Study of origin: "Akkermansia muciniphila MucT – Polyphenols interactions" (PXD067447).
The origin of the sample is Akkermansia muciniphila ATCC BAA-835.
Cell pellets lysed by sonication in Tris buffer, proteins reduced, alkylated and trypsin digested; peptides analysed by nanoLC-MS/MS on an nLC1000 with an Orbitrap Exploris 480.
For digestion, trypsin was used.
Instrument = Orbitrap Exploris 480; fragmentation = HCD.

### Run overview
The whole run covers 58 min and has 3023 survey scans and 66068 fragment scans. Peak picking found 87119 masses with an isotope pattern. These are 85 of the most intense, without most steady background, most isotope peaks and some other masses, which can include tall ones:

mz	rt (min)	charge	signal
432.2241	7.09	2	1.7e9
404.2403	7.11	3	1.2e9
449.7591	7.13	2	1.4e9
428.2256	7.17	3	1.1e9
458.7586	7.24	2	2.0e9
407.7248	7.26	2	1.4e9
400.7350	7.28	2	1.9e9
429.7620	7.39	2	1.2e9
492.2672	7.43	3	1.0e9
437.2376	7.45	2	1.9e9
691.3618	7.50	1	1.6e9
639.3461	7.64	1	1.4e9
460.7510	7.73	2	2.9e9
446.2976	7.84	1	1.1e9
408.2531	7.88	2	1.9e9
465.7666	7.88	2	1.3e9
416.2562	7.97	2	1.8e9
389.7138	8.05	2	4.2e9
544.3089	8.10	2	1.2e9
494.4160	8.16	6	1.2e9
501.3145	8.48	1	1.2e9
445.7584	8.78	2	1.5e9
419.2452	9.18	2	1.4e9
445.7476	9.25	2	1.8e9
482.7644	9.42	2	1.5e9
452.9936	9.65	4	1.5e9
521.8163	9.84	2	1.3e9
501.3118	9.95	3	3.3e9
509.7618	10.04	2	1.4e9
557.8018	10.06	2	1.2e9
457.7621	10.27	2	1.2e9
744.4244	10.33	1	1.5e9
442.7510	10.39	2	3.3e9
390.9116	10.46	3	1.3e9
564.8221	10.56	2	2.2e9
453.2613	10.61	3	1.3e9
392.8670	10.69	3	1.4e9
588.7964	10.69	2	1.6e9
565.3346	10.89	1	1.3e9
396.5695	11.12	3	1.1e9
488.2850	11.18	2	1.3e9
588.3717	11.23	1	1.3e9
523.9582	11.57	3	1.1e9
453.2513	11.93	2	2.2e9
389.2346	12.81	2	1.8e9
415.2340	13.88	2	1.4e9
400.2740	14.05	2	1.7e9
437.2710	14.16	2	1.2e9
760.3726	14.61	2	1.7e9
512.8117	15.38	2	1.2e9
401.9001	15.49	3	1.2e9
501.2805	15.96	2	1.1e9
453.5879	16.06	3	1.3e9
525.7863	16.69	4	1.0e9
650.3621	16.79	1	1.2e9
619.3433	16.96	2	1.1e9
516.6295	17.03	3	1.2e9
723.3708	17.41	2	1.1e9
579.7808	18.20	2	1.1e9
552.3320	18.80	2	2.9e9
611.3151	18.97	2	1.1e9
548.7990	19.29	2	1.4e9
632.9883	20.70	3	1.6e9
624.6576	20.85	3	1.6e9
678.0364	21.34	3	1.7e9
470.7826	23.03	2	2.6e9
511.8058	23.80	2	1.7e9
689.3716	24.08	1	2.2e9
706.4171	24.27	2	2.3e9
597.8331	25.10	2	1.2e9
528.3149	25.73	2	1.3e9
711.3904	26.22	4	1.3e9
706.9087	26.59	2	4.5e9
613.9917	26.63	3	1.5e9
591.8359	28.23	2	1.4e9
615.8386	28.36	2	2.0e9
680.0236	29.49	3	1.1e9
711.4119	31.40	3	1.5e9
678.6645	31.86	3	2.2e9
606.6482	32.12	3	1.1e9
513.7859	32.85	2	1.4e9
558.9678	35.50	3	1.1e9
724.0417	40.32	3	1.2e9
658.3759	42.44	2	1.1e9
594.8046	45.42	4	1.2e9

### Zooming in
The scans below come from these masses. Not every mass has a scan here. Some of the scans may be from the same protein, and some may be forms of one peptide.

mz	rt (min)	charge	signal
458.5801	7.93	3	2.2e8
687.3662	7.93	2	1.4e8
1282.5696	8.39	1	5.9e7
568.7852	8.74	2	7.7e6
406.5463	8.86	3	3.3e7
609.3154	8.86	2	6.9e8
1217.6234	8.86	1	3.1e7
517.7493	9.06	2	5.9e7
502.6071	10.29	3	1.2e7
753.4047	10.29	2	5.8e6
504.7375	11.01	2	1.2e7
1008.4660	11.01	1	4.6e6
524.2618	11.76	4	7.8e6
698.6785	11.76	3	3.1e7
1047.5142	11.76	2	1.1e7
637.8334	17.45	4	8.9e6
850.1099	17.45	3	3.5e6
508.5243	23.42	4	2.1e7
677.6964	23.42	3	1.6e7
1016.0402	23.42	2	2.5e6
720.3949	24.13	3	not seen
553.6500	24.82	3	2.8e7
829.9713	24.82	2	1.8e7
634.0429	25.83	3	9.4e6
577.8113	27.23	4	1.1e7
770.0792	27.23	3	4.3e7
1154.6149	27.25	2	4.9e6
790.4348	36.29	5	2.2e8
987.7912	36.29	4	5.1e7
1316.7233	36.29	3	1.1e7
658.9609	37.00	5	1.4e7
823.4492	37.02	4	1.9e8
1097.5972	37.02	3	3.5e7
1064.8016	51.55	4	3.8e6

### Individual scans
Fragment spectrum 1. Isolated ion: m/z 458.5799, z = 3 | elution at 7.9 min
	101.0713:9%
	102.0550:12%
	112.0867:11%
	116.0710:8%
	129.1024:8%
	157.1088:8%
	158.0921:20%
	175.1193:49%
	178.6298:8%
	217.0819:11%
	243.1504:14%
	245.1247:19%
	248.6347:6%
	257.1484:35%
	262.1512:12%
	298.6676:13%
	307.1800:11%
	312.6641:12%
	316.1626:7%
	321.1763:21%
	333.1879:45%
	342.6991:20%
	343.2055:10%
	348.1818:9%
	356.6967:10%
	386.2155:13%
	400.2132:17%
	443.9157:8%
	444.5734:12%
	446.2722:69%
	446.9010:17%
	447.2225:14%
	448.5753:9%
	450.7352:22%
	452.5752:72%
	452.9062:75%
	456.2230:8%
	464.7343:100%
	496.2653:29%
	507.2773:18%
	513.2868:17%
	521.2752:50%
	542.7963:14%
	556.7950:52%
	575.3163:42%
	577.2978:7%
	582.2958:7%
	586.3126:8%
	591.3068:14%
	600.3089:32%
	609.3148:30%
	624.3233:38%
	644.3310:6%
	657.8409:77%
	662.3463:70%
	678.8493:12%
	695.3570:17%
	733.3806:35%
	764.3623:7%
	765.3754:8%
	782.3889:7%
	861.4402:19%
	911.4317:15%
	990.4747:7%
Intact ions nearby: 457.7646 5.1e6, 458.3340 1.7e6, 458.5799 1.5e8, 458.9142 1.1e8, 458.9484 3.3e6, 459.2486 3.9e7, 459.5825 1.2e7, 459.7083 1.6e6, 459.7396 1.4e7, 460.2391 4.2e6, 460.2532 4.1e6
First choice: RRAEQASELASR, 99%
Protein: Uncharacterized protein (Amuc_1230, B2URH0)
Fragment annotation: Imm-Q (101.0713); Imm-E (102.0550); Imm-R-17 (112.0867); b2(2+) (157.1088); y1-17 (158.0921); y1 (175.1193); int. SE (217.0819); y2-17 (245.1247); b4-17(2+) (248.6347); b4(2+) (257.1484); y2 (262.1512); b5-17(2+) (312.6641); y3-17 (316.1626); b5(2+) (321.1763); y3 (333.1879); b6-17(2+) (348.1818); b6(2+) (356.6967); b7(2+) (400.2132); y4 (446.2722); prec-18(3+) (452.5752); prec-17(3+) (452.9062); b8-17(2+) (456.2230); b8(2+) (464.7343); b4-17 (496.2653); b4 (513.2868); b9(2+) (521.2752); b10(2+) (556.7950); y5 (575.3163); b11-18(2+) (591.3068); b11(2+) (600.3089); y11(2+) (609.3148); b5-17 (624.3233); y6-18 (644.3310); y6 (662.3463); b6-17 (695.3570); y7 (733.3806); b7-17 (782.3889); y8 (861.4402); b8-17 (911.4317); y9 (990.4747)

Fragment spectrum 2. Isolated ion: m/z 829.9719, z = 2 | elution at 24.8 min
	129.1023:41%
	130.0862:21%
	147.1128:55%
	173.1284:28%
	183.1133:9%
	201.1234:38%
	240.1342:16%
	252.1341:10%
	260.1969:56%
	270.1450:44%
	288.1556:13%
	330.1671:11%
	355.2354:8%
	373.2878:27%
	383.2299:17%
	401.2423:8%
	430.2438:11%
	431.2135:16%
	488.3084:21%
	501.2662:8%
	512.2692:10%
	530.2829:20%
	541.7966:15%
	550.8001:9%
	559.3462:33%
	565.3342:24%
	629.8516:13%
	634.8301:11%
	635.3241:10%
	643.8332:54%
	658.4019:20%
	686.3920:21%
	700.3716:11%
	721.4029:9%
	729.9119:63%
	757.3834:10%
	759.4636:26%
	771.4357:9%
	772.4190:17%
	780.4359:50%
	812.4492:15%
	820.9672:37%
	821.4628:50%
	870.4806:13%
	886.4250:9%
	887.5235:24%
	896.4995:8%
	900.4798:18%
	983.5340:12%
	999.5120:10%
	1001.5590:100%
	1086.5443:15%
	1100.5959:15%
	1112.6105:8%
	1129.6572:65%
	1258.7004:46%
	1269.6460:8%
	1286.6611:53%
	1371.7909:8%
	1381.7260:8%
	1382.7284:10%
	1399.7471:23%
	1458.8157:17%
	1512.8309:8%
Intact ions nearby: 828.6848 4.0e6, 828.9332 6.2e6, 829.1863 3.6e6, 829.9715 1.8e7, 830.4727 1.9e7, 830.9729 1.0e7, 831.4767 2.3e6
First choice: VTSLEKNQTVADIIK, 99%
Protein: Uncharacterized protein (Amuc_1230, B2URH0)
Fragment annotation: y1-18 (129.1023); y1-17 (130.0862); y1 (147.1128); a2 (173.1284); b2-18 (183.1133); b2 (201.1234); y2 (260.1969); b3-18 (270.1450); b3 (288.1556); int. SLE (330.1671); b4-18 (383.2299); b4 (401.2423); int. TSLE (431.2135); y4 (488.3084); b9(2+) (501.2662); b5-18 (512.2692); b5 (530.2829); b10-18(2+) (541.7966); b10(2+) (550.8001); y5 (559.3462); y10(2+) (565.3342); y11(2+) (629.8516); b12-18(2+) (634.8301); b12-17(2+) (635.3241); b12(2+) (643.8332); y12(2+) (686.3920); b13(2+) (700.3716); y13-17(2+) (721.4029); y13(2+) (729.9119); y7 (759.4636); y14-18(2+) (771.4357); b7 (772.4190); y14(2+) (780.4359); prec-18(2+) (820.9672); prec-17(2+) (821.4628); y8 (887.5235); b8 (900.4798); y9 (1001.5590); b10 (1100.5959); y10 (1129.6572); y11 (1258.7004); b12-17 (1269.6460); b12 (1286.6611); y12 (1371.7909); b13-18 (1381.7260); b13-17 (1382.7284); b13 (1399.7471); y13 (1458.8157); b14 (1512.8309)

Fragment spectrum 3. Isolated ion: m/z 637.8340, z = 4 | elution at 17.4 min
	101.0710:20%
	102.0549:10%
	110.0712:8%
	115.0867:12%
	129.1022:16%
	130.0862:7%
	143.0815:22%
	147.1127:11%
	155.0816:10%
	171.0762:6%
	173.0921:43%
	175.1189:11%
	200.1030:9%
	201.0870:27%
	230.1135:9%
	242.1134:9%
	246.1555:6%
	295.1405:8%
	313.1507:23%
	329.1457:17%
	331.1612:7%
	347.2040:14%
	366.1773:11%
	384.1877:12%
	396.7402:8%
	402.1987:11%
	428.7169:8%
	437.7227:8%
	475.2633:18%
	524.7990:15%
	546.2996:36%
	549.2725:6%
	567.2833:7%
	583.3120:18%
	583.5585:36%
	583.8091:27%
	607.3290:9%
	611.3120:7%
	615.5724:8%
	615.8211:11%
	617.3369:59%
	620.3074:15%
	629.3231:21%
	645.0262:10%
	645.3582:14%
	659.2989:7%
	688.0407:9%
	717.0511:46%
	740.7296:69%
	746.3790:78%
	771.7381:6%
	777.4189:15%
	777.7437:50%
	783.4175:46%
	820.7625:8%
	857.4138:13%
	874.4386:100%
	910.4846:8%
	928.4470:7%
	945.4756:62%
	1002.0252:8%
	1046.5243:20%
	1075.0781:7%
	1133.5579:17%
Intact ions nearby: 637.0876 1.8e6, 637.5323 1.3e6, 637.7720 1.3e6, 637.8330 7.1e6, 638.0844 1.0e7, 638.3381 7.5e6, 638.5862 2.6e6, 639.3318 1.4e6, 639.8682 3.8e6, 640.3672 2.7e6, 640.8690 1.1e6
First choice: AEQASELASRQKEQAEYRAALAK, 90%
Protein: Uncharacterized protein (Amuc_1230, B2URH0)
Fragment annotation: Imm-Q (101.0710); Imm-E (102.0549); y1-18 (129.1022); y1-17 (130.0862); y1 (147.1127); a2 (173.0921); b2 (201.0870); b3 (329.1457); y7(2+) (396.7402); y16(3+) (607.3290); y17(3+) (645.0262); y17(3+) 13C (645.3582); y18(3+) (688.0407); y19(3+) (717.0511); y20(3+) (740.7296); y21(3+) (783.4175); y16(2+) (910.4846); y19(2+) (1075.0781)

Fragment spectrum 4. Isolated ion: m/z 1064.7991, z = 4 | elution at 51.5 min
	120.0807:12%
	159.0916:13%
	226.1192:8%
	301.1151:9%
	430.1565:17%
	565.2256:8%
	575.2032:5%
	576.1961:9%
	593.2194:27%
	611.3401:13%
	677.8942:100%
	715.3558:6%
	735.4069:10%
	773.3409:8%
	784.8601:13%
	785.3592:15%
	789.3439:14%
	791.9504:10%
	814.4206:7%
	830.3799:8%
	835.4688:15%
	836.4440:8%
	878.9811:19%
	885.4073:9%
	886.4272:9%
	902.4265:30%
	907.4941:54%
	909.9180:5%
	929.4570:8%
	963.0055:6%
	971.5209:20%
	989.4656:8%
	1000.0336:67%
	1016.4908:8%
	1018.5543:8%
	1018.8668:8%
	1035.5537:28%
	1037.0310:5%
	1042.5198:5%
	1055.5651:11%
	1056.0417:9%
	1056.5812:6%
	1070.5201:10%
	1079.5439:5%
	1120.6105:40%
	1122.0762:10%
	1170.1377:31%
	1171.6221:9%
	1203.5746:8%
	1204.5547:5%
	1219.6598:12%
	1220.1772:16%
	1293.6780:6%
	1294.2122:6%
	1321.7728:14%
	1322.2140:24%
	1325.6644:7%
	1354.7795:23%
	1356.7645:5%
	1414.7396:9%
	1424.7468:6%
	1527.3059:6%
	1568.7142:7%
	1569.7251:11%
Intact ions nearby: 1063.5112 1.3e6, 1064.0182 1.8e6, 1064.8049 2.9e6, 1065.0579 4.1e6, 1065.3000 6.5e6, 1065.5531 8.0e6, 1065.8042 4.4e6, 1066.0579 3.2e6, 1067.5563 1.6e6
First choice: NGEEYPVLSVDPQWGFVVIGAGQGSSIDPNTVLLVTREGR, 99%
Protein: Uncharacterized protein (Amuc_1230, B2URH0)
Fragment annotation: Imm-F (120.0807); Imm-W (159.0916); int. PQ (226.1192); b3 (301.1151); b4 (430.1565); a5 (565.2256); b5-18 (575.2032); b5-17 (576.1961); b5 (593.2194); int. PVLSVD (611.3401); y12(2+) (677.8942); int. PQWGFV (715.3558); y13(2+) (735.4069); b7 (789.3439); y14(2+) (791.9504); y15(2+) (835.4688); y16(2+) (878.9811); b8-17 (885.4073); b8 (902.4265); y17(2+) (907.4941); y18-17(2+) (963.0055); y18(2+) (971.5209); b9 (989.4656); y19(2+) (1000.0336); y29(3+) (1018.5543); y20(2+) (1035.5537); b10-18 (1070.5201); y22(2+) (1120.6105); y23(2+) (1170.1377); y24(2+) (1219.6598); y12 (1354.7795); y29(2+) (1527.3059)

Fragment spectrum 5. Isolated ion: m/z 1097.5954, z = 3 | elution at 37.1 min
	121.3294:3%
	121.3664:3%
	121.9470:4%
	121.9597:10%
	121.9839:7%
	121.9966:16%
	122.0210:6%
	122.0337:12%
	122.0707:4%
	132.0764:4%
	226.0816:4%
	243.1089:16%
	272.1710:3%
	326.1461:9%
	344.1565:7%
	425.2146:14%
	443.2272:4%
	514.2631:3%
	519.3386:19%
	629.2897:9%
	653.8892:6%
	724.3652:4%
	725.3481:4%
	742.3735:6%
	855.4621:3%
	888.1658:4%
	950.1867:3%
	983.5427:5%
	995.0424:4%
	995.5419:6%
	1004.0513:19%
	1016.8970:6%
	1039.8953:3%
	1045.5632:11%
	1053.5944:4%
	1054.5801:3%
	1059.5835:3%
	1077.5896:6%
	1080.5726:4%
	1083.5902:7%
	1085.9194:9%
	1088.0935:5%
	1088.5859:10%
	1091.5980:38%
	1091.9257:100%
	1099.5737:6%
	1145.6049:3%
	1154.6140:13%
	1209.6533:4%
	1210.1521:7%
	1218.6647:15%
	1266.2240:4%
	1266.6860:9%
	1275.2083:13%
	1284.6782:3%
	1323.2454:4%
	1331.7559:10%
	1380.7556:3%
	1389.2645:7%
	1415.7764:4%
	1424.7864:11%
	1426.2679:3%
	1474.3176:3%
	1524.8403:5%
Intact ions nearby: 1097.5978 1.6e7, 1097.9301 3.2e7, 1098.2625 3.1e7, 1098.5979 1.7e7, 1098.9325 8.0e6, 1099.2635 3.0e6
First choice: NQTVADIIKDSVPSGMSIQPGDRVQLLRPR, 90%
Protein: Uncharacterized protein (Amuc_1230, B2URH0)
Fragment annotation: b2-17 (226.0816); b2 (243.1089); y2 (272.1710); b3-18 (326.1461); b3 (344.1565); b4-18 (425.2146); b4 (443.2272); b5 (514.2631); y8(2+) (519.3386); b6 (629.2897); y11(2+) (653.8892); b7-18 (724.3652); b7-17 (725.3481); b7 (742.3735); b8 (855.4621); b9 (983.5427); y18-18(2+) (995.0424); y18-17(2+) (995.5419); y18(2+) (1004.0513); y28(3+) (1016.8970); y19(2+) (1053.5944); y29(3+) (1059.5835); b10-18 (1080.5726); y20-18(2+) (1088.0935); y20-17(2+) (1088.5859); prec-18(3+) (1091.5980); prec-17(3+) (1091.9257); y21-18(2+) (1145.6049); y21(2+) (1154.6140); y22-18(2+) (1209.6533); y22-17(2+) (1210.1521); y22(2+) (1218.6647); b12-18 (1266.6860); y23(2+) (1275.2083); b12 (1284.6782); y24-17(2+) (1323.2454); y24(2+) (1331.7559); y25-17(2+) (1380.7556); y25(2+) (1389.2645); y26-18(2+) (1415.7764); y26(2+) (1424.7864); y27(2+) (1474.3176); y28(2+) (1524.8403)

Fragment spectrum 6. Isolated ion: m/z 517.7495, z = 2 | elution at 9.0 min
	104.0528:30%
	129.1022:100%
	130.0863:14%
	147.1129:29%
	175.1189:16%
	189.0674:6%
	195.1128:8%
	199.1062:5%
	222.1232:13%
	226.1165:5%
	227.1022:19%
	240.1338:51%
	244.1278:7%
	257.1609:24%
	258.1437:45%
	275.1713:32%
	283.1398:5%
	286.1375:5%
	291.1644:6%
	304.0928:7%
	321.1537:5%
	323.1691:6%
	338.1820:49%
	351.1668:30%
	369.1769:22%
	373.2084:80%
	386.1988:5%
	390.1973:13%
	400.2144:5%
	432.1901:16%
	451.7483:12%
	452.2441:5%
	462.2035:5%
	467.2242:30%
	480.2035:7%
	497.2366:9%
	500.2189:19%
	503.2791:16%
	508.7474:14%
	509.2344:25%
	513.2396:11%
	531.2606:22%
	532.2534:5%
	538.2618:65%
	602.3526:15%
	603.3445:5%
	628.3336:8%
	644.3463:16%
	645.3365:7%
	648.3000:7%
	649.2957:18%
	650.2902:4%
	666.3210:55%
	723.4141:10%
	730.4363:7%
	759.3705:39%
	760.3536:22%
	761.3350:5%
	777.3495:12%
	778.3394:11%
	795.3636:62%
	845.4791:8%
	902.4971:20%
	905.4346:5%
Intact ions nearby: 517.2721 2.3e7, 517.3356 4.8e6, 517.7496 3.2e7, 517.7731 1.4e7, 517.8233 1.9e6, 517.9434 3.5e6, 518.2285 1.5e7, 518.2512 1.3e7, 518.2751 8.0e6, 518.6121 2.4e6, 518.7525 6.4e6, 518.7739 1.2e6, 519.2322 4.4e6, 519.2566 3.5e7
First choice: [-17.0265]-QKEQAEYR, 99%
Protein: Uncharacterized protein (Amuc_1230, B2URH0)
Fragment annotation: y1 (175.1189); b2-18 (222.1232); b2 (240.1338); int. KE (258.1437); y2-17 (321.1537); y2 (338.1820); b3-18 (351.1668); b3 (369.1769); y3 (467.2242); b4-17 (480.2035); b4 (497.2366); prec-18(2+) (508.7474); prec-17(2+) (509.2344); y4 (538.2618); y5-17 (649.2957); y5 (666.3210); y6-18 (777.3495); y6-17 (778.3394); y6 (795.3636)

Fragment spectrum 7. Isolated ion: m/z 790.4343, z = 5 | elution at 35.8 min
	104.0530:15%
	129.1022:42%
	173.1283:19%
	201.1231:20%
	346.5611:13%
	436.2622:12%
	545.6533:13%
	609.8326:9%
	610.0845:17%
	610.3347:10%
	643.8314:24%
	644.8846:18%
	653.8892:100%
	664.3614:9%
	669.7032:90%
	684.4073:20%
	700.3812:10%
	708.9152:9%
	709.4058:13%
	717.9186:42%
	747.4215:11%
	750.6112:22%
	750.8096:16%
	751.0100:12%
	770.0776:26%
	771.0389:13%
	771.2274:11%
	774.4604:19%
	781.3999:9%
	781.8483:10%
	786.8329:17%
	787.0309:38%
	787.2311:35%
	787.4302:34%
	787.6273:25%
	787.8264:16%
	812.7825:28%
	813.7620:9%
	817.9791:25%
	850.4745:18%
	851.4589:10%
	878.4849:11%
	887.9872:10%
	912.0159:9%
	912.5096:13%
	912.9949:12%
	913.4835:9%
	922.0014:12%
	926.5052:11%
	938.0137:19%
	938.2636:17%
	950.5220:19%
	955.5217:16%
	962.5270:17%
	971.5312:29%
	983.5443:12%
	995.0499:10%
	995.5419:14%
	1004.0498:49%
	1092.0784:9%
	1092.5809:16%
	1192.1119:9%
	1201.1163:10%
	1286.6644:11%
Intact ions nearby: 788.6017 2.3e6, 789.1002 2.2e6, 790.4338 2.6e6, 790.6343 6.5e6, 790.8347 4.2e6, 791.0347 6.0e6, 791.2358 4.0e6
Compared with scan 5, this peptide measures about 657.37 Da heavier. Recurring here: that scan's y11(2+) and y18(2+). Shifted by that mass: scan 5's b6 to 1286.6644 (b12 here).
First choice: VTSLEKNQTVADIIKDSVPSGMSIQPGDRVQLLRPR, 90%
Protein: Uncharacterized protein (Amuc_1230, B2URH0)
Fragment annotation: Imm-M (104.0530); a2 (173.1283); b2 (201.1231); y8(3+) (346.5611); y11(3+) (436.2622); y14(3+) (545.6533); b12(2+) (643.8314); y11-18(2+) (644.8846); y11(2+) (653.8892); y18(3+) (669.7032); b13(2+) (700.3812); y12-18(2+) (708.9152); y12-17(2+) (709.4058); y12(2+) (717.9186); y21(3+) (770.0776); y13(2+) (774.4604); prec-18(5+) (786.8329); prec-17(5+) (787.0309); prec-17(5+) 13C (787.2311); prec-17(5+) 13C2 (787.4302); prec-17(5+) 13C3 (787.6273); y22(3+) (812.7825); y14(2+) (817.9791); y23(3+) (850.4745); b16(2+) (878.4849); y16(2+) (912.0159); y16(2+) 13C (912.5096); b17-18(2+) (912.9949); b17-17(2+) (913.4835); b17(2+) (922.0014); y25(3+) (926.5052); y17(2+) (955.5217); b18-18(2+) (962.5270); b18(2+) (971.5312); y18-18(2+) (995.0499); y18-17(2+) (995.5419); y18(2+) (1004.0498); b21(2+) (1092.0784); b21(2+) 13C (1092.5809); b23-18(2+) (1192.1119); b23(2+) (1201.1163); b12 (1286.6644)

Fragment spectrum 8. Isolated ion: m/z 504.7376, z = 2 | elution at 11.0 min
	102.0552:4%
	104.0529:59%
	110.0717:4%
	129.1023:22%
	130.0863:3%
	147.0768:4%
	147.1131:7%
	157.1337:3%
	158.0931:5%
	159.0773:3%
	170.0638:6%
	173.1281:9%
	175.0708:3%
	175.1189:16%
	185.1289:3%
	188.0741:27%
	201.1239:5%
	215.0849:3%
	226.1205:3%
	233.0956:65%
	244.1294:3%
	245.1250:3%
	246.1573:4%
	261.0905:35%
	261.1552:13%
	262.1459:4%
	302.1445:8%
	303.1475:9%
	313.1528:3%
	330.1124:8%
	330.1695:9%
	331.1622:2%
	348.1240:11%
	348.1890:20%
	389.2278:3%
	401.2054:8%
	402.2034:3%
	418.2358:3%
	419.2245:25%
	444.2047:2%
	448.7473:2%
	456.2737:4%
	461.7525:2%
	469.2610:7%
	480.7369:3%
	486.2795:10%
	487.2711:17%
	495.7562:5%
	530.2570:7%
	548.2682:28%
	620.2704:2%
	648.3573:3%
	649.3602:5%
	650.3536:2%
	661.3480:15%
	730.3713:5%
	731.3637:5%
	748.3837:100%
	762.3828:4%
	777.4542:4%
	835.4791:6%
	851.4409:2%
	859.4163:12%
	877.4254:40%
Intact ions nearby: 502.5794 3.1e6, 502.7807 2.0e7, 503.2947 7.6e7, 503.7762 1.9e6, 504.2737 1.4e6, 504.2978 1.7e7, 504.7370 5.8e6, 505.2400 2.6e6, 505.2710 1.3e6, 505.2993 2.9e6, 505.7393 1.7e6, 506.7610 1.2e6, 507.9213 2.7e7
First choice: MESLEASNK, 99%
Protein: Uncharacterized protein (Amuc_1230, B2URH0)
Fragment annotation: Imm-E (102.0552); Imm-M (104.0529); y1-18 (129.1023); y1-17 (130.0863); y1 (147.1131); int. AS (159.0773); int. SL-28 (173.1281); int. SL (201.1239); a2 (233.0956); y2-17 (244.1294); b2 (261.0905); y2 (261.1552); b3-18 (330.1124); y3-17 (331.1622); b3 (348.1240); y3 (348.1890); int. SLEA (401.2054); y4-17 (402.2034); y4 (419.2245); y5-18 (530.2570); y5 (548.2682); y6 (661.3480); y7-18 (730.3713); y7-17 (731.3637); y7 (748.3837); y8-18 (859.4163); y8 (877.4254)

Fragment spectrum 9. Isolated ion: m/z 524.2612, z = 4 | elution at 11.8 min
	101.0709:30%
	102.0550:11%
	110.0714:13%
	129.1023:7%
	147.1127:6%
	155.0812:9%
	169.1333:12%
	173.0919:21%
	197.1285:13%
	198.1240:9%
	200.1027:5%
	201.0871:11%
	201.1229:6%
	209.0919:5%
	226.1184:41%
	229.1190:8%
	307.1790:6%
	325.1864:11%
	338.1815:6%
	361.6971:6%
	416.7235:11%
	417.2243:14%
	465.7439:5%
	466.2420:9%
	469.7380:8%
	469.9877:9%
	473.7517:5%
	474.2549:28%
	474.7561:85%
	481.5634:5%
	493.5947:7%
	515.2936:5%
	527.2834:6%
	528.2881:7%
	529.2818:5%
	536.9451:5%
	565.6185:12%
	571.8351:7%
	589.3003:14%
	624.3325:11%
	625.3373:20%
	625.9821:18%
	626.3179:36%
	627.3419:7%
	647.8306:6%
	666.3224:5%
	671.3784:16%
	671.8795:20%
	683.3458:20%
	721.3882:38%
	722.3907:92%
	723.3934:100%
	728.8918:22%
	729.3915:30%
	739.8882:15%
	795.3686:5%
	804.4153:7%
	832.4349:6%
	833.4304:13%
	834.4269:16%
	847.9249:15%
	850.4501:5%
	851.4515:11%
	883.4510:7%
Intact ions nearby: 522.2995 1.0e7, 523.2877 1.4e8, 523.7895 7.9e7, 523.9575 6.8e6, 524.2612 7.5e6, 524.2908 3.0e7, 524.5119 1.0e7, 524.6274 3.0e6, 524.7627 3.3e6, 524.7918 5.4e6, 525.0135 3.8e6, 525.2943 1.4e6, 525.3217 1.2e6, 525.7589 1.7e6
Against scan 3, this peptide measures about 454.29 Da lighter. The peaks in common include that scan's b2. Moved by the same mass, divided by the ion's charge: that scan's y16(2+) to 683.3458 (y11(2+) here), y17(3+) to 493.5947 (y12(3+) here), y19(2+) to 847.9249 (y14(2+) here), y19(3+) to 565.6185 (y14(3+) here), y20(3+) to 589.3003 (y15(3+) here).
First choice: AEQASELASRQKEQAEYR, 90%
Protein: Uncharacterized protein (Amuc_1230, B2URH0)
Fragment annotation: Imm-Q (101.0709); Imm-E (102.0550); a2 (173.0919); b2 (201.0871); y2 (338.1815); y12(3+) (493.5947); y14(3+) (565.6185); y15(3+) (589.3003); y10(2+) (647.8306); y5 (666.3224); y11(2+) (683.3458); y12(2+) (739.8882); y6 (795.3686); y13(2+) (804.4153); y14(2+) (847.9249); y15(2+) (883.4510)
Apparently also in the isolation window: VPQPPPGPEK (2+), giving y1 (147.1127); b2 (197.1285); b3 (325.1864); y5 (527.2834); y6 (624.3325); y7 (721.3882)

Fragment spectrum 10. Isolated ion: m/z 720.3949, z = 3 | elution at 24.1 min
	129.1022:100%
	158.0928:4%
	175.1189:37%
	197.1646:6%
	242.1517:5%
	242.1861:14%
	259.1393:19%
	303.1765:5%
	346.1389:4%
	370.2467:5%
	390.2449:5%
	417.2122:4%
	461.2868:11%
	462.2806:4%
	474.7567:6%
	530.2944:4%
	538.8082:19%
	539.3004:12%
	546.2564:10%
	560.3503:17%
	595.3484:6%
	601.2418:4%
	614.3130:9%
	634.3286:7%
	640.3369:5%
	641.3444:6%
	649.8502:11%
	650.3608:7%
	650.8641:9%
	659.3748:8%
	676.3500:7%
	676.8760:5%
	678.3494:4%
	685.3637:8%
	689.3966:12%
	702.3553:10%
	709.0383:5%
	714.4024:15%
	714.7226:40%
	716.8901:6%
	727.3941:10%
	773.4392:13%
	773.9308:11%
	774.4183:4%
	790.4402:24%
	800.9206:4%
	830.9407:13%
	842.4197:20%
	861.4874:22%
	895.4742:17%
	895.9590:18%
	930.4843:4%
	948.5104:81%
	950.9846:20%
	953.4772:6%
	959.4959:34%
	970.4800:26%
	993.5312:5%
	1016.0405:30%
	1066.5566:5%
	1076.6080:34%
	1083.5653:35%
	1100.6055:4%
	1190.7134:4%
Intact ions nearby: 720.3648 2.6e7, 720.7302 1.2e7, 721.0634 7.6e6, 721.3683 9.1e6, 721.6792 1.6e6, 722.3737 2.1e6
First choice: KLQEDIDQIKSATEVASKR, 99%
Protein: Uncharacterized protein (Amuc_1230, B2URH0)
Fragment annotation: y1-17 (158.0928); y1 (175.1189); int. LQ (242.1517); b2 (242.1861); b3 (370.2467); y3 (390.2449); y4 (461.2868); y9(2+) (474.7567); y10-17(2+) (530.2944); y10(2+) (538.8082); y5 (560.3503); y11(2+) (595.3484); b5 (614.3130); b11-17(2+) (641.3444); b11(2+) (649.8502); y12-18(2+) (650.3608); y12-17(2+) (650.8641); y12(2+) (659.3748); b12(2+) (685.3637); y6 (689.3966); prec-18(3+) (714.4024); prec-17(3+) (714.7226); y13(2+) (716.8901); b6 (727.3941); y14(2+) (773.4392); y7 (790.4402); y15(2+) (830.9407); b7 (842.4197); y8 (861.4874); y16(2+) (895.4742); y9-18 (930.4843); y9 (948.5104); y17-17(2+) (950.9846); y17(2+) (959.4959); b8 (970.4800); y18(2+) (1016.0405); b9-17 (1066.5566); y10 (1076.6080); b9 (1083.5653)

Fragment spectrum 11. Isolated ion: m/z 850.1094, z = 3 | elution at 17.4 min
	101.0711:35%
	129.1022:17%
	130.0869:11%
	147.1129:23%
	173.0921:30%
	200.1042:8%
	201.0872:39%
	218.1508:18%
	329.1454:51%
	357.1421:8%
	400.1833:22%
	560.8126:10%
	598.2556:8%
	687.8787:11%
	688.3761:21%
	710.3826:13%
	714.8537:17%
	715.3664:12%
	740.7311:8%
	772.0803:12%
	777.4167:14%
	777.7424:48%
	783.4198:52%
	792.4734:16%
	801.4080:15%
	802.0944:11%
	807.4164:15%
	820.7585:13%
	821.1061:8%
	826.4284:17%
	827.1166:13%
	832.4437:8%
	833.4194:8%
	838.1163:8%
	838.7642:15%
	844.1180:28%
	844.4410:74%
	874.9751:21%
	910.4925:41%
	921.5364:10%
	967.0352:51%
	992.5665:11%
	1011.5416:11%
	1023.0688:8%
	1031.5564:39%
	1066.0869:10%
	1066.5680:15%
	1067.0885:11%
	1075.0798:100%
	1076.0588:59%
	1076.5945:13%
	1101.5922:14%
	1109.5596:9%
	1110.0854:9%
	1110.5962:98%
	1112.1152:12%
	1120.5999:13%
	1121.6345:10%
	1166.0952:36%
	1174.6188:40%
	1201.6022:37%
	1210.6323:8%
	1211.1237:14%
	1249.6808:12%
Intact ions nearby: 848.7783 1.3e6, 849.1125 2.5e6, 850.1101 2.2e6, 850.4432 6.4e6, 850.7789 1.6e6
Same neutral mass as scan 3, in a different charge state and at about the same time. The peaks in common include that scan's b2, b3, y1, y16(2+), y19(2+), y20(3+) and y21(3+).
First choice: AEQASELASRQKEQAEYRAALAK, 99%
Protein: Uncharacterized protein (Amuc_1230, B2URH0)
Fragment annotation: Imm-Q (101.0711); y1-18 (129.1022); y1-17 (130.0869); y1 (147.1129); a2 (173.0921); int. QA (200.1042); b2 (201.0872); y2 (218.1508); b3 (329.1454); b4 (400.1833); y10(2+) (560.8126); b6-18 (598.2556); b13(2+) (714.8537); y20(3+) (740.7311); y21(3+) (783.4198); y7 (792.4734); y22(3+) (826.4284); prec-18(3+) (844.1180); prec-17(3+) (844.4410); y15(2+) (874.9751); y16(2+) (910.4925); y17(2+) (967.0352); y9 (992.5665); y18(2+) (1031.5564); y19-17(2+) (1066.5680); y19(2+) (1075.0798); y20-18(2+) (1101.5922); b20(2+) (1109.5596); y20(2+) (1110.5962); y10 (1120.5999); b21(2+) (1166.0952); y21(2+) (1174.6188); b22(2+) (1201.6022)

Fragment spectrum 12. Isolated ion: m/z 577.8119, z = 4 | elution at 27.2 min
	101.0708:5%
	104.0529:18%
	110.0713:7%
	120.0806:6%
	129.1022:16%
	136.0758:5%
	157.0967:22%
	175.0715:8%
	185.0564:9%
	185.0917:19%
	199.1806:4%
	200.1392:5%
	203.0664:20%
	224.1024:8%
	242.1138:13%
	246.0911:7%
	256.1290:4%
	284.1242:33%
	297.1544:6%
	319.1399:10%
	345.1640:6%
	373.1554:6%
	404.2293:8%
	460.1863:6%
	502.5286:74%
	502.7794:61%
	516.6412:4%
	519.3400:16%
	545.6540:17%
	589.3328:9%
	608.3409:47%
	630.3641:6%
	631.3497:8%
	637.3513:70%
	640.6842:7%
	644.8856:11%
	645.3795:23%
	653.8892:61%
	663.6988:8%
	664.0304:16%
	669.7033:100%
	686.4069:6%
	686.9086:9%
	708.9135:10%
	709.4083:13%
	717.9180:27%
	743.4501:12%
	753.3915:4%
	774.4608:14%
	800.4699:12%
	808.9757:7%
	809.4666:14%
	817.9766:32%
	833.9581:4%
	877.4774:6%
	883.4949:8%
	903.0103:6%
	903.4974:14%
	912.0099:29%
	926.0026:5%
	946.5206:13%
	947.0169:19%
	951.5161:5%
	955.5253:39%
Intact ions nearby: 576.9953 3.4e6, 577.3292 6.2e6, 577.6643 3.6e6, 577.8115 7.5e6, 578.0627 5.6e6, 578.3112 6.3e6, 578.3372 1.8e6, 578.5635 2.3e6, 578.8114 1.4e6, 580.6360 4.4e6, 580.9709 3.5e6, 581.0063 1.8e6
Relative to scan 7, this peptide measures about 1639.92 Da lighter. Recurring here: that scan's y11(2+), y12(2+), y13(2+), y14(2+), y14(3+), y16(2+), y17(2+) and y18(3+).
First choice: DSVPSGMSIQPGDRVQLLRPR, 99%
Protein: Uncharacterized protein (Amuc_1230, B2URH0)
Fragment annotation: Imm-Q (101.0708); Imm-M (104.0529); int. PS-28 (157.0967); a2 (175.0715); b2-18 (185.0564); int. PS (185.0917); b2 (203.0664); int. PSG-18 (224.1024); int. PSG (242.1138); b3-18 (284.1242); int. PSGM (373.1554); int. PSGMS (460.1863); y18(4+) (502.5286); y18(4+) 13C (502.7794); y13(3+) (516.6412); y8(2+) (519.3400); y14(3+) (545.6540); y15(3+) (589.3328); y16(3+) (608.3409); y17(3+) (637.3513); y11-18(2+) (644.8856); y11-17(2+) (645.3795); y11(2+) (653.8892); y18(3+) (669.7033); y12-18(2+) (708.9135); y12-17(2+) (709.4083); y12(2+) (717.9180); y13(2+) (774.4608); y14-18(2+) (808.9757); y14-17(2+) (809.4666); y14(2+) (817.9766); y15(2+) (883.4949); y16-18(2+) (903.0103); y16-17(2+) (903.4974); y16(2+) (912.0099); y17-18(2+) (946.5206); y17-17(2+) (947.0169); y17(2+) (955.5253)

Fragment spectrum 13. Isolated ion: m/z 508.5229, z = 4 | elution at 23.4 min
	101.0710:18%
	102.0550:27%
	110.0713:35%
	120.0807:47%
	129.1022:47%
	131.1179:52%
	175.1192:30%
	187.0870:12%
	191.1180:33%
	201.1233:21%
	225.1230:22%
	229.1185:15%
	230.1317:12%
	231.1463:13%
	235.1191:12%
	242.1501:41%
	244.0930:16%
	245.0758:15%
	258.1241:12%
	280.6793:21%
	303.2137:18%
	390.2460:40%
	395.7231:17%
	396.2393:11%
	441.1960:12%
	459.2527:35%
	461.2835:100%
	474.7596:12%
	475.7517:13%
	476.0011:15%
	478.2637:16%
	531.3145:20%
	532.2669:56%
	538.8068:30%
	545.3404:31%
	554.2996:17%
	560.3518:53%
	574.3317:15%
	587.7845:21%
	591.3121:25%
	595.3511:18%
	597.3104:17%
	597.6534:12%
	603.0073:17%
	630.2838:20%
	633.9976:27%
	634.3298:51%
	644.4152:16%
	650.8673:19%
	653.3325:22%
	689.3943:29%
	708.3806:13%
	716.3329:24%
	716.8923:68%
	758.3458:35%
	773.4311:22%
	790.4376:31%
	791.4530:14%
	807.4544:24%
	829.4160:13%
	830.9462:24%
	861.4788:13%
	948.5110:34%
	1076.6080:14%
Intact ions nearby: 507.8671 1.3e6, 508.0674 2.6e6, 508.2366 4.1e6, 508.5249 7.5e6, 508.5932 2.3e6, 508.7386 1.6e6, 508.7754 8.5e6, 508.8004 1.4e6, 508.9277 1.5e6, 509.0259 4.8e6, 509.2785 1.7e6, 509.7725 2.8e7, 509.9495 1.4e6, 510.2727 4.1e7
Compared with scan 10, the neutral mass is about 128.10 Da lighter. Recurring here: scan 10's y9, y9(2+), y10, y10(2+), y11(2+), y13(2+), y14(2+) and y15(2+). Shifted by that mass: scan 10's b3 to 242.1501 (b2 here).
First choice: LQEDIDQIKSATEVASKR, 99%
Protein: Uncharacterized protein (Amuc_1230, B2URH0)
Fragment annotation: Imm-Q (101.0710); Imm-E (102.0550); y1 (175.1192); int. DI-28 (201.1233); b2-17 (225.1230); int. DI (229.1185); y4(2+) (231.1463); b2 (242.1501); int. DQ (244.0930); int. ED (245.0758); y5(2+) (280.6793); y2 (303.2137); y3 (390.2460); y7(2+) (395.7231); y4 (461.2835); y9(2+) (474.7596); y13(3+) (478.2637); y10(2+) (538.8068); y15(3+) (554.2996); y5 (560.3518); y11(2+) (595.3511); y16(3+) (597.3104); y12-17(2+) (650.8673); y6 (689.3943); y13-17(2+) (708.3806); y13(2+) (716.8923); y14(2+) (773.4311); y7 (790.4376); y15(2+) (830.9462); y8 (861.4788); y9 (948.5110); y10 (1076.6080)

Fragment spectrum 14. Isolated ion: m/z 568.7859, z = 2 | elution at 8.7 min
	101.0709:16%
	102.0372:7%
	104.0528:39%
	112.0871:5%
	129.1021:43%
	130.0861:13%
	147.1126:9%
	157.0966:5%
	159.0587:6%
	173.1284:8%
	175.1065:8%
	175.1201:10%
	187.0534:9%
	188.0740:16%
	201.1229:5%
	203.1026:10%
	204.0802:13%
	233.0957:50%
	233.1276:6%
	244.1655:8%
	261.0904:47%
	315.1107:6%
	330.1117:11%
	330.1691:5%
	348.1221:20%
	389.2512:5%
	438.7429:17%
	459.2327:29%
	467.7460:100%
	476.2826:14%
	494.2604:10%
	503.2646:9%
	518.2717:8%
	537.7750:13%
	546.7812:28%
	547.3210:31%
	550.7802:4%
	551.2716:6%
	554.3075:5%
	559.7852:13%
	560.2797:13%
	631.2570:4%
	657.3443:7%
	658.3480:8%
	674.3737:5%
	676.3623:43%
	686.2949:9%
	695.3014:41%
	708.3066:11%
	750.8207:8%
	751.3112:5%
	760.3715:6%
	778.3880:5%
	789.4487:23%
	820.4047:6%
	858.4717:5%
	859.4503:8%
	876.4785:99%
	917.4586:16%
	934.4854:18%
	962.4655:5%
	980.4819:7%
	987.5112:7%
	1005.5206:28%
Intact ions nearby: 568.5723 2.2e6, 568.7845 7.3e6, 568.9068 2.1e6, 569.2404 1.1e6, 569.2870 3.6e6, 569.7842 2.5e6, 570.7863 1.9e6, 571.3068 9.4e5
Compared with scan 8, this peptide measures about 128.10 Da heavier. Shared peaks include that scan's b2, b3 and y1. Shifted by that mass: that scan's y2 to 389.2512 (y3 here), y3 to 476.2826 (y4 here), y4 to 547.3210 (y5 here), y5 to 676.3623 (y6 here), y6 to 789.4487 (y7 here).
First choice: MESLEASNKK, 99%
Protein: Uncharacterized protein (Amuc_1230, B2URH0)
Fragment annotation: Imm-M (104.0528); y1-18 (129.1021); y1-17 (130.0861); y1 (147.1126); int. SL-28 (173.1284); int. SL (201.1229); a2 (233.0957); b2 (261.0904); b3-18 (330.1117); y6-17(2+) (330.1691); b3 (348.1221); y3 (389.2512); y8(2+) (438.7429); y4 (476.2826); y9-18(2+) (494.2604); y9(2+) (503.2646); y5 (547.3210); y6-18 (658.3480); y6 (676.3623); y7 (789.4487); y8-18 (858.4717); y8-17 (859.4503); y8 (876.4785); y9-18 (987.5112); y9 (1005.5206)

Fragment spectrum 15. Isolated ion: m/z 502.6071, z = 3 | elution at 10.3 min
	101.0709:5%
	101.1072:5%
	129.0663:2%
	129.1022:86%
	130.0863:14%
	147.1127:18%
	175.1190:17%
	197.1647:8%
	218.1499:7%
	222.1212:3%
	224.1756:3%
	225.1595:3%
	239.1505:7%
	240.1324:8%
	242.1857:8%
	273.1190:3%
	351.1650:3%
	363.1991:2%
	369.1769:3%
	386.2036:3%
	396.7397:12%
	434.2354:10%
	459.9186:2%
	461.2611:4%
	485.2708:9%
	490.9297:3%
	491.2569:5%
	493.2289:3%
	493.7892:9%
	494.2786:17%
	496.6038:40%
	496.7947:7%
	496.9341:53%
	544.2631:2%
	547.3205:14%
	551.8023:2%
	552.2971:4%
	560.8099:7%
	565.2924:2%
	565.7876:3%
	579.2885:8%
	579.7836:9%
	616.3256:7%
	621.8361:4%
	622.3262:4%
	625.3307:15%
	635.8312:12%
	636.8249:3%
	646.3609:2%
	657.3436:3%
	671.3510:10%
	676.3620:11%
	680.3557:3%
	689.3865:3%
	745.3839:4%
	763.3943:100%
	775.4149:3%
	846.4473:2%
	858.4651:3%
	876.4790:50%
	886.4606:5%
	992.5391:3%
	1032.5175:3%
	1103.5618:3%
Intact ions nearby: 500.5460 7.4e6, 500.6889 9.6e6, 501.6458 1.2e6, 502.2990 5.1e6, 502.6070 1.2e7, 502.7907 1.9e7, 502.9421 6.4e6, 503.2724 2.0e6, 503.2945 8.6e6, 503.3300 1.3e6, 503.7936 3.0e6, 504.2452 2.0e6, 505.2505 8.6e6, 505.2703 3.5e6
Compared with scan 11, the neutral mass is about 1042.51 Da lighter. Shared peaks include scan 11's y1, y2 and y10(2+). Shifted by that mass, divided by the ion's charge: scan 11's b22(2+) to 680.3557 (b12(2+) here).
First choice: QKEQAEYRAALAK, 99%
Protein: Uncharacterized protein (Amuc_1230, B2URH0)
Fragment annotation: a1 (101.0709); Imm-K (101.1072); y1-18 (129.1022); y1-17 (130.0863); y1 (147.1127); y2 (218.1499); b2-18 (239.1505); b2-17 (240.1324); b3-17 (369.1769); b3 (386.2036); y7(2+) (396.7397); y12(3+) (459.9186); y8(2+) (461.2611); prec-18(3+) (496.6038); prec-17(3+) (496.9341); b9-17(2+) (544.2631); y10-18(2+) (551.8023); y10-17(2+) (552.2971); y10(2+) (560.8099); b10-18(2+) (579.2885); b10-17(2+) (579.7836); y11-18(2+) (616.3256); y11(2+) (625.3307); b11-18(2+) (635.8312); b12-18(2+) (671.3510); b12(2+) (680.3557)
Apparently also in the isolation window: KLSEIASTR (2+), giving y1 (175.1190); b2 (242.1857); y3 (363.1991); y4 (434.2354); y5 (547.3205); y6 (676.3620); y7 (763.3943); y8 (876.4790)

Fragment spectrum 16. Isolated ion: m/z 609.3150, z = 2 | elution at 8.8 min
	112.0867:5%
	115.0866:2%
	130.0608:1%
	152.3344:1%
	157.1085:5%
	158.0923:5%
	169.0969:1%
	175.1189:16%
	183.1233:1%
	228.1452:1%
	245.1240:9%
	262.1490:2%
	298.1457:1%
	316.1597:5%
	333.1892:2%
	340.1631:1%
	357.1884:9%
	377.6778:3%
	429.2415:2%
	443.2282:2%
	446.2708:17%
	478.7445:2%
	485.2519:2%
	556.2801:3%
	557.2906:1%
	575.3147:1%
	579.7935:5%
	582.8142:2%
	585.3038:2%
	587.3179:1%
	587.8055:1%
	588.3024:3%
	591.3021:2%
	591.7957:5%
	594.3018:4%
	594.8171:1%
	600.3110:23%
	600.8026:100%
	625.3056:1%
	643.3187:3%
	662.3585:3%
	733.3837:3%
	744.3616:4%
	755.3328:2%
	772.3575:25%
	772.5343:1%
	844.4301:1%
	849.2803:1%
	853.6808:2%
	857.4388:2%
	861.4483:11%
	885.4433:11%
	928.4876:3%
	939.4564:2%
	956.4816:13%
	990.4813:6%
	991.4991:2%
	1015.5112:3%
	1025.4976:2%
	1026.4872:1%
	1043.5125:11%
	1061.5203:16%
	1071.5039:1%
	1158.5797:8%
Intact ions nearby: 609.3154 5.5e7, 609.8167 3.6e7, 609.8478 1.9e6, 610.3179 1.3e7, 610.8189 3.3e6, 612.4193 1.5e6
Compared with scan 1, the neutral mass is about 156.10 Da lighter. Recurring here: scan 1's y2, y3, y4, y5, y6, y7, y8 and y9. Moved by the same mass, divided by the ion's charge: scan 1's b4 to 357.1884 (b3 here), b9(2+) to 443.2282 (b8(2+) here), b10(2+) to 478.7445 (b9(2+) here).
First choice: RAEQASELASR, 99%
Protein: Uncharacterized protein (Amuc_1230, B2URH0)
Fragment annotation: Imm-R-17 (112.0867); y1-18 (157.1085); y1-17 (158.0923); y1 (175.1189); b2 (228.1452); y2-17 (245.1240); y2 (262.1490); y3-17 (316.1597); y3 (333.1892); b3-17 (340.1631); b3 (357.1884); b7-18(2+) (377.6778); y4-17 (429.2415); b8(2+) (443.2282); y4 (446.2708); b9(2+) (478.7445); b4 (485.2519); b5 (556.2801); y5 (575.3147); prec-18(2+) (600.3110); prec-17(2+) (600.8026); b6-18 (625.3056); b6 (643.3187); y6 (662.3585); y7 (733.3837); a7 (744.3616); b7-17 (755.3328); b7 (772.3575); y8-17 (844.4301); y8 (861.4483); b8 (885.4433); a9 (928.4876); b9-17 (939.4564); b9 (956.4816); y9 (990.4813); a10 (1015.5112); b10-18 (1025.4976); b10-17 (1026.4872); b10 (1043.5125); y10 (1061.5203)

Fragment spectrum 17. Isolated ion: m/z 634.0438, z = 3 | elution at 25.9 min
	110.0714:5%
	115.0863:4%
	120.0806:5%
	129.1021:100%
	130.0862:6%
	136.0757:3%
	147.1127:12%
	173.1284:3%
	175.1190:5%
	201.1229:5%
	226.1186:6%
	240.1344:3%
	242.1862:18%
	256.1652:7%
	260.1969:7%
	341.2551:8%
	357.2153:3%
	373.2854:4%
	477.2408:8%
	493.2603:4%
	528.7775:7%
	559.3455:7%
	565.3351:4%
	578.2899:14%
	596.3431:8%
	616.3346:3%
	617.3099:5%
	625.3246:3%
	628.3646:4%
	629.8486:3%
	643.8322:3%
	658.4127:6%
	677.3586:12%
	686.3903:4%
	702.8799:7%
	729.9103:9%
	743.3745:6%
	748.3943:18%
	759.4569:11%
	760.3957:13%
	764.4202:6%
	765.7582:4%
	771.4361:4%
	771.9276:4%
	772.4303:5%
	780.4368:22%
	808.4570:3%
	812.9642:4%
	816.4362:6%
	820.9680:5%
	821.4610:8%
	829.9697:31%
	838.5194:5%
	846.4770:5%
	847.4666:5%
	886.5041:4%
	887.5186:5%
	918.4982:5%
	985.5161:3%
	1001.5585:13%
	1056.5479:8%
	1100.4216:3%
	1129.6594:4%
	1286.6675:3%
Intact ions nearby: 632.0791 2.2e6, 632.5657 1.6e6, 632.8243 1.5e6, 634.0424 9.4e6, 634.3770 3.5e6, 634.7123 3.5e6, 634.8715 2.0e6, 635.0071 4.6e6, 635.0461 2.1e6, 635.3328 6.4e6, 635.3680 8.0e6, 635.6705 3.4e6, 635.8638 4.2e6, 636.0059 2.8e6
Relative to scan 2, this peptide measures about 241.18 Da heavier. Shared peaks include scan 2's y8, y9, y10, y10(2+), y11(2+), y12(2+), y13(2+) and y14(2+). Shifted by that mass, divided by the ion's charge: scan 2's b12(2+) to 764.4202 (b14(2+) here), b13(2+) to 820.9680 (b15(2+) here).
First choice: LKVTSLEKNQTVADIIK, 99%
Protein: Uncharacterized protein (Amuc_1230, B2URH0)
Fragment annotation: y1-18 (129.1021); y1-17 (130.0862); y1 (147.1127); int. VT-28 (173.1284); int. VT (201.1229); b2 (242.1862); b5-18(2+) (256.1652); y2 (260.1969); b3 (341.2551); y3 (373.2854); y5 (559.3455); y10(2+) (565.3351); y16(3+) (596.3431); prec-17(3+) (628.3646); y11(2+) (629.8486); y6 (658.4127); y12(2+) (686.3903); y13(2+) (729.9103); y7 (759.4569); b14(2+) (764.4202); y14-18(2+) (771.4361); y14-17(2+) (771.9276); y14-17(2+) 13C (772.4303); y14(2+) (780.4368); b15(2+) (820.9680); y15-17(2+) (821.4610); y15(2+) (829.9697); y8 (887.5186); y9 (1001.5585); y10 (1129.6594)

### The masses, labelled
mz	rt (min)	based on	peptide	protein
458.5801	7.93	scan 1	RRAEQASELASR	Uncharacterized protein (B2URH0)
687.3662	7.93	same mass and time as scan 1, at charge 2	RRAEQASELASR	Uncharacterized protein (B2URH0)
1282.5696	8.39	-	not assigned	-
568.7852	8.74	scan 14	MESLEASNKK	Uncharacterized protein (B2URH0)
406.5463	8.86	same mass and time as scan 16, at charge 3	RAEQASELASR	Uncharacterized protein (B2URH0)
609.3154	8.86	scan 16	RAEQASELASR	Uncharacterized protein (B2URH0)
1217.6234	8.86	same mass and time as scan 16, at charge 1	RAEQASELASR	Uncharacterized protein (B2URH0)
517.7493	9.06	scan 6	[-17.0265]-QKEQAEYR	Uncharacterized protein (B2URH0)
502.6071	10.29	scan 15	QKEQAEYRAALAK	Uncharacterized protein (B2URH0)
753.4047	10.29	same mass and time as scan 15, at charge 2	QKEQAEYRAALAK	Uncharacterized protein (B2URH0)
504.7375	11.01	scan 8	MESLEASNK	Uncharacterized protein (B2URH0)
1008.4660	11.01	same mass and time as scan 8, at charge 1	MESLEASNK	Uncharacterized protein (B2URH0)
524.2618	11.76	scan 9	AEQASELASRQKEQAEYR	Uncharacterized protein (B2URH0)
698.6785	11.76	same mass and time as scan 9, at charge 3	AEQASELASRQKEQAEYR	Uncharacterized protein (B2URH0)
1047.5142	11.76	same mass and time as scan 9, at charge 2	AEQASELASRQKEQAEYR	Uncharacterized protein (B2URH0)
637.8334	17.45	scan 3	AEQASELASRQKEQAEYRAALAK	Uncharacterized protein (B2URH0)
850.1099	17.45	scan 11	AEQASELASRQKEQAEYRAALAK	Uncharacterized protein (B2URH0)
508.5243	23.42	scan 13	LQEDIDQIKSATEVASKR	Uncharacterized protein (B2URH0)
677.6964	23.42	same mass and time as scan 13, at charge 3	LQEDIDQIKSATEVASKR	Uncharacterized protein (B2URH0)
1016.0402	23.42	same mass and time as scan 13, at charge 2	LQEDIDQIKSATEVASKR	Uncharacterized protein (B2URH0)
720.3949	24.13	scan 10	KLQEDIDQIKSATEVASKR	Uncharacterized protein (B2URH0)
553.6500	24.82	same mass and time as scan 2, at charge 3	VTSLEKNQTVADIIK	Uncharacterized protein (B2URH0)
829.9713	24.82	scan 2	VTSLEKNQTVADIIK	Uncharacterized protein (B2URH0)
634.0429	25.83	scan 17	LKVTSLEKNQTVADIIK	Uncharacterized protein (B2URH0)
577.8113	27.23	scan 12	DSVPSGMSIQPGDRVQLLRPR	Uncharacterized protein (B2URH0)
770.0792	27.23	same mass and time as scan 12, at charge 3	DSVPSGMSIQPGDRVQLLRPR	Uncharacterized protein (B2URH0)
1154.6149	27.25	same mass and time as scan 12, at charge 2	DSVPSGMSIQPGDRVQLLRPR	Uncharacterized protein (B2URH0)
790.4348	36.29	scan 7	VTSLEKNQTVADIIKDSVPSGMSIQPGDRVQLLRPR	Uncharacterized protein (B2URH0)
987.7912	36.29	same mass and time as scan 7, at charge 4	VTSLEKNQTVADIIKDSVPSGMSIQPGDRVQLLRPR	Uncharacterized protein (B2URH0)
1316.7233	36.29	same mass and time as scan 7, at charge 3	VTSLEKNQTVADIIKDSVPSGMSIQPGDRVQLLRPR	Uncharacterized protein (B2URH0)
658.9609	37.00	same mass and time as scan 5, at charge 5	NQTVADIIKDSVPSGMSIQPGDRVQLLRPR	Uncharacterized protein (B2URH0)
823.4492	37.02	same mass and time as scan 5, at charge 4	NQTVADIIKDSVPSGMSIQPGDRVQLLRPR	Uncharacterized protein (B2URH0)
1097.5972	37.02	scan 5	NQTVADIIKDSVPSGMSIQPGDRVQLLRPR	Uncharacterized protein (B2URH0)
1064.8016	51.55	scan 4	NGEEYPVLSVDPQWGFVVIGAGQGSSIDPNTVLLVTREGR	Uncharacterized protein (B2URH0)

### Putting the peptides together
- Scans 1, 2, 3, 4, 5, 6, 7, 8, 9, 10, 11, 12, 13, 14, 15, 16 and 17: 16 peptides of Uncharacterized protein (Amuc_1230, B2URH0). These scans cover residues 134-225 and 230-267 of its 271 residues.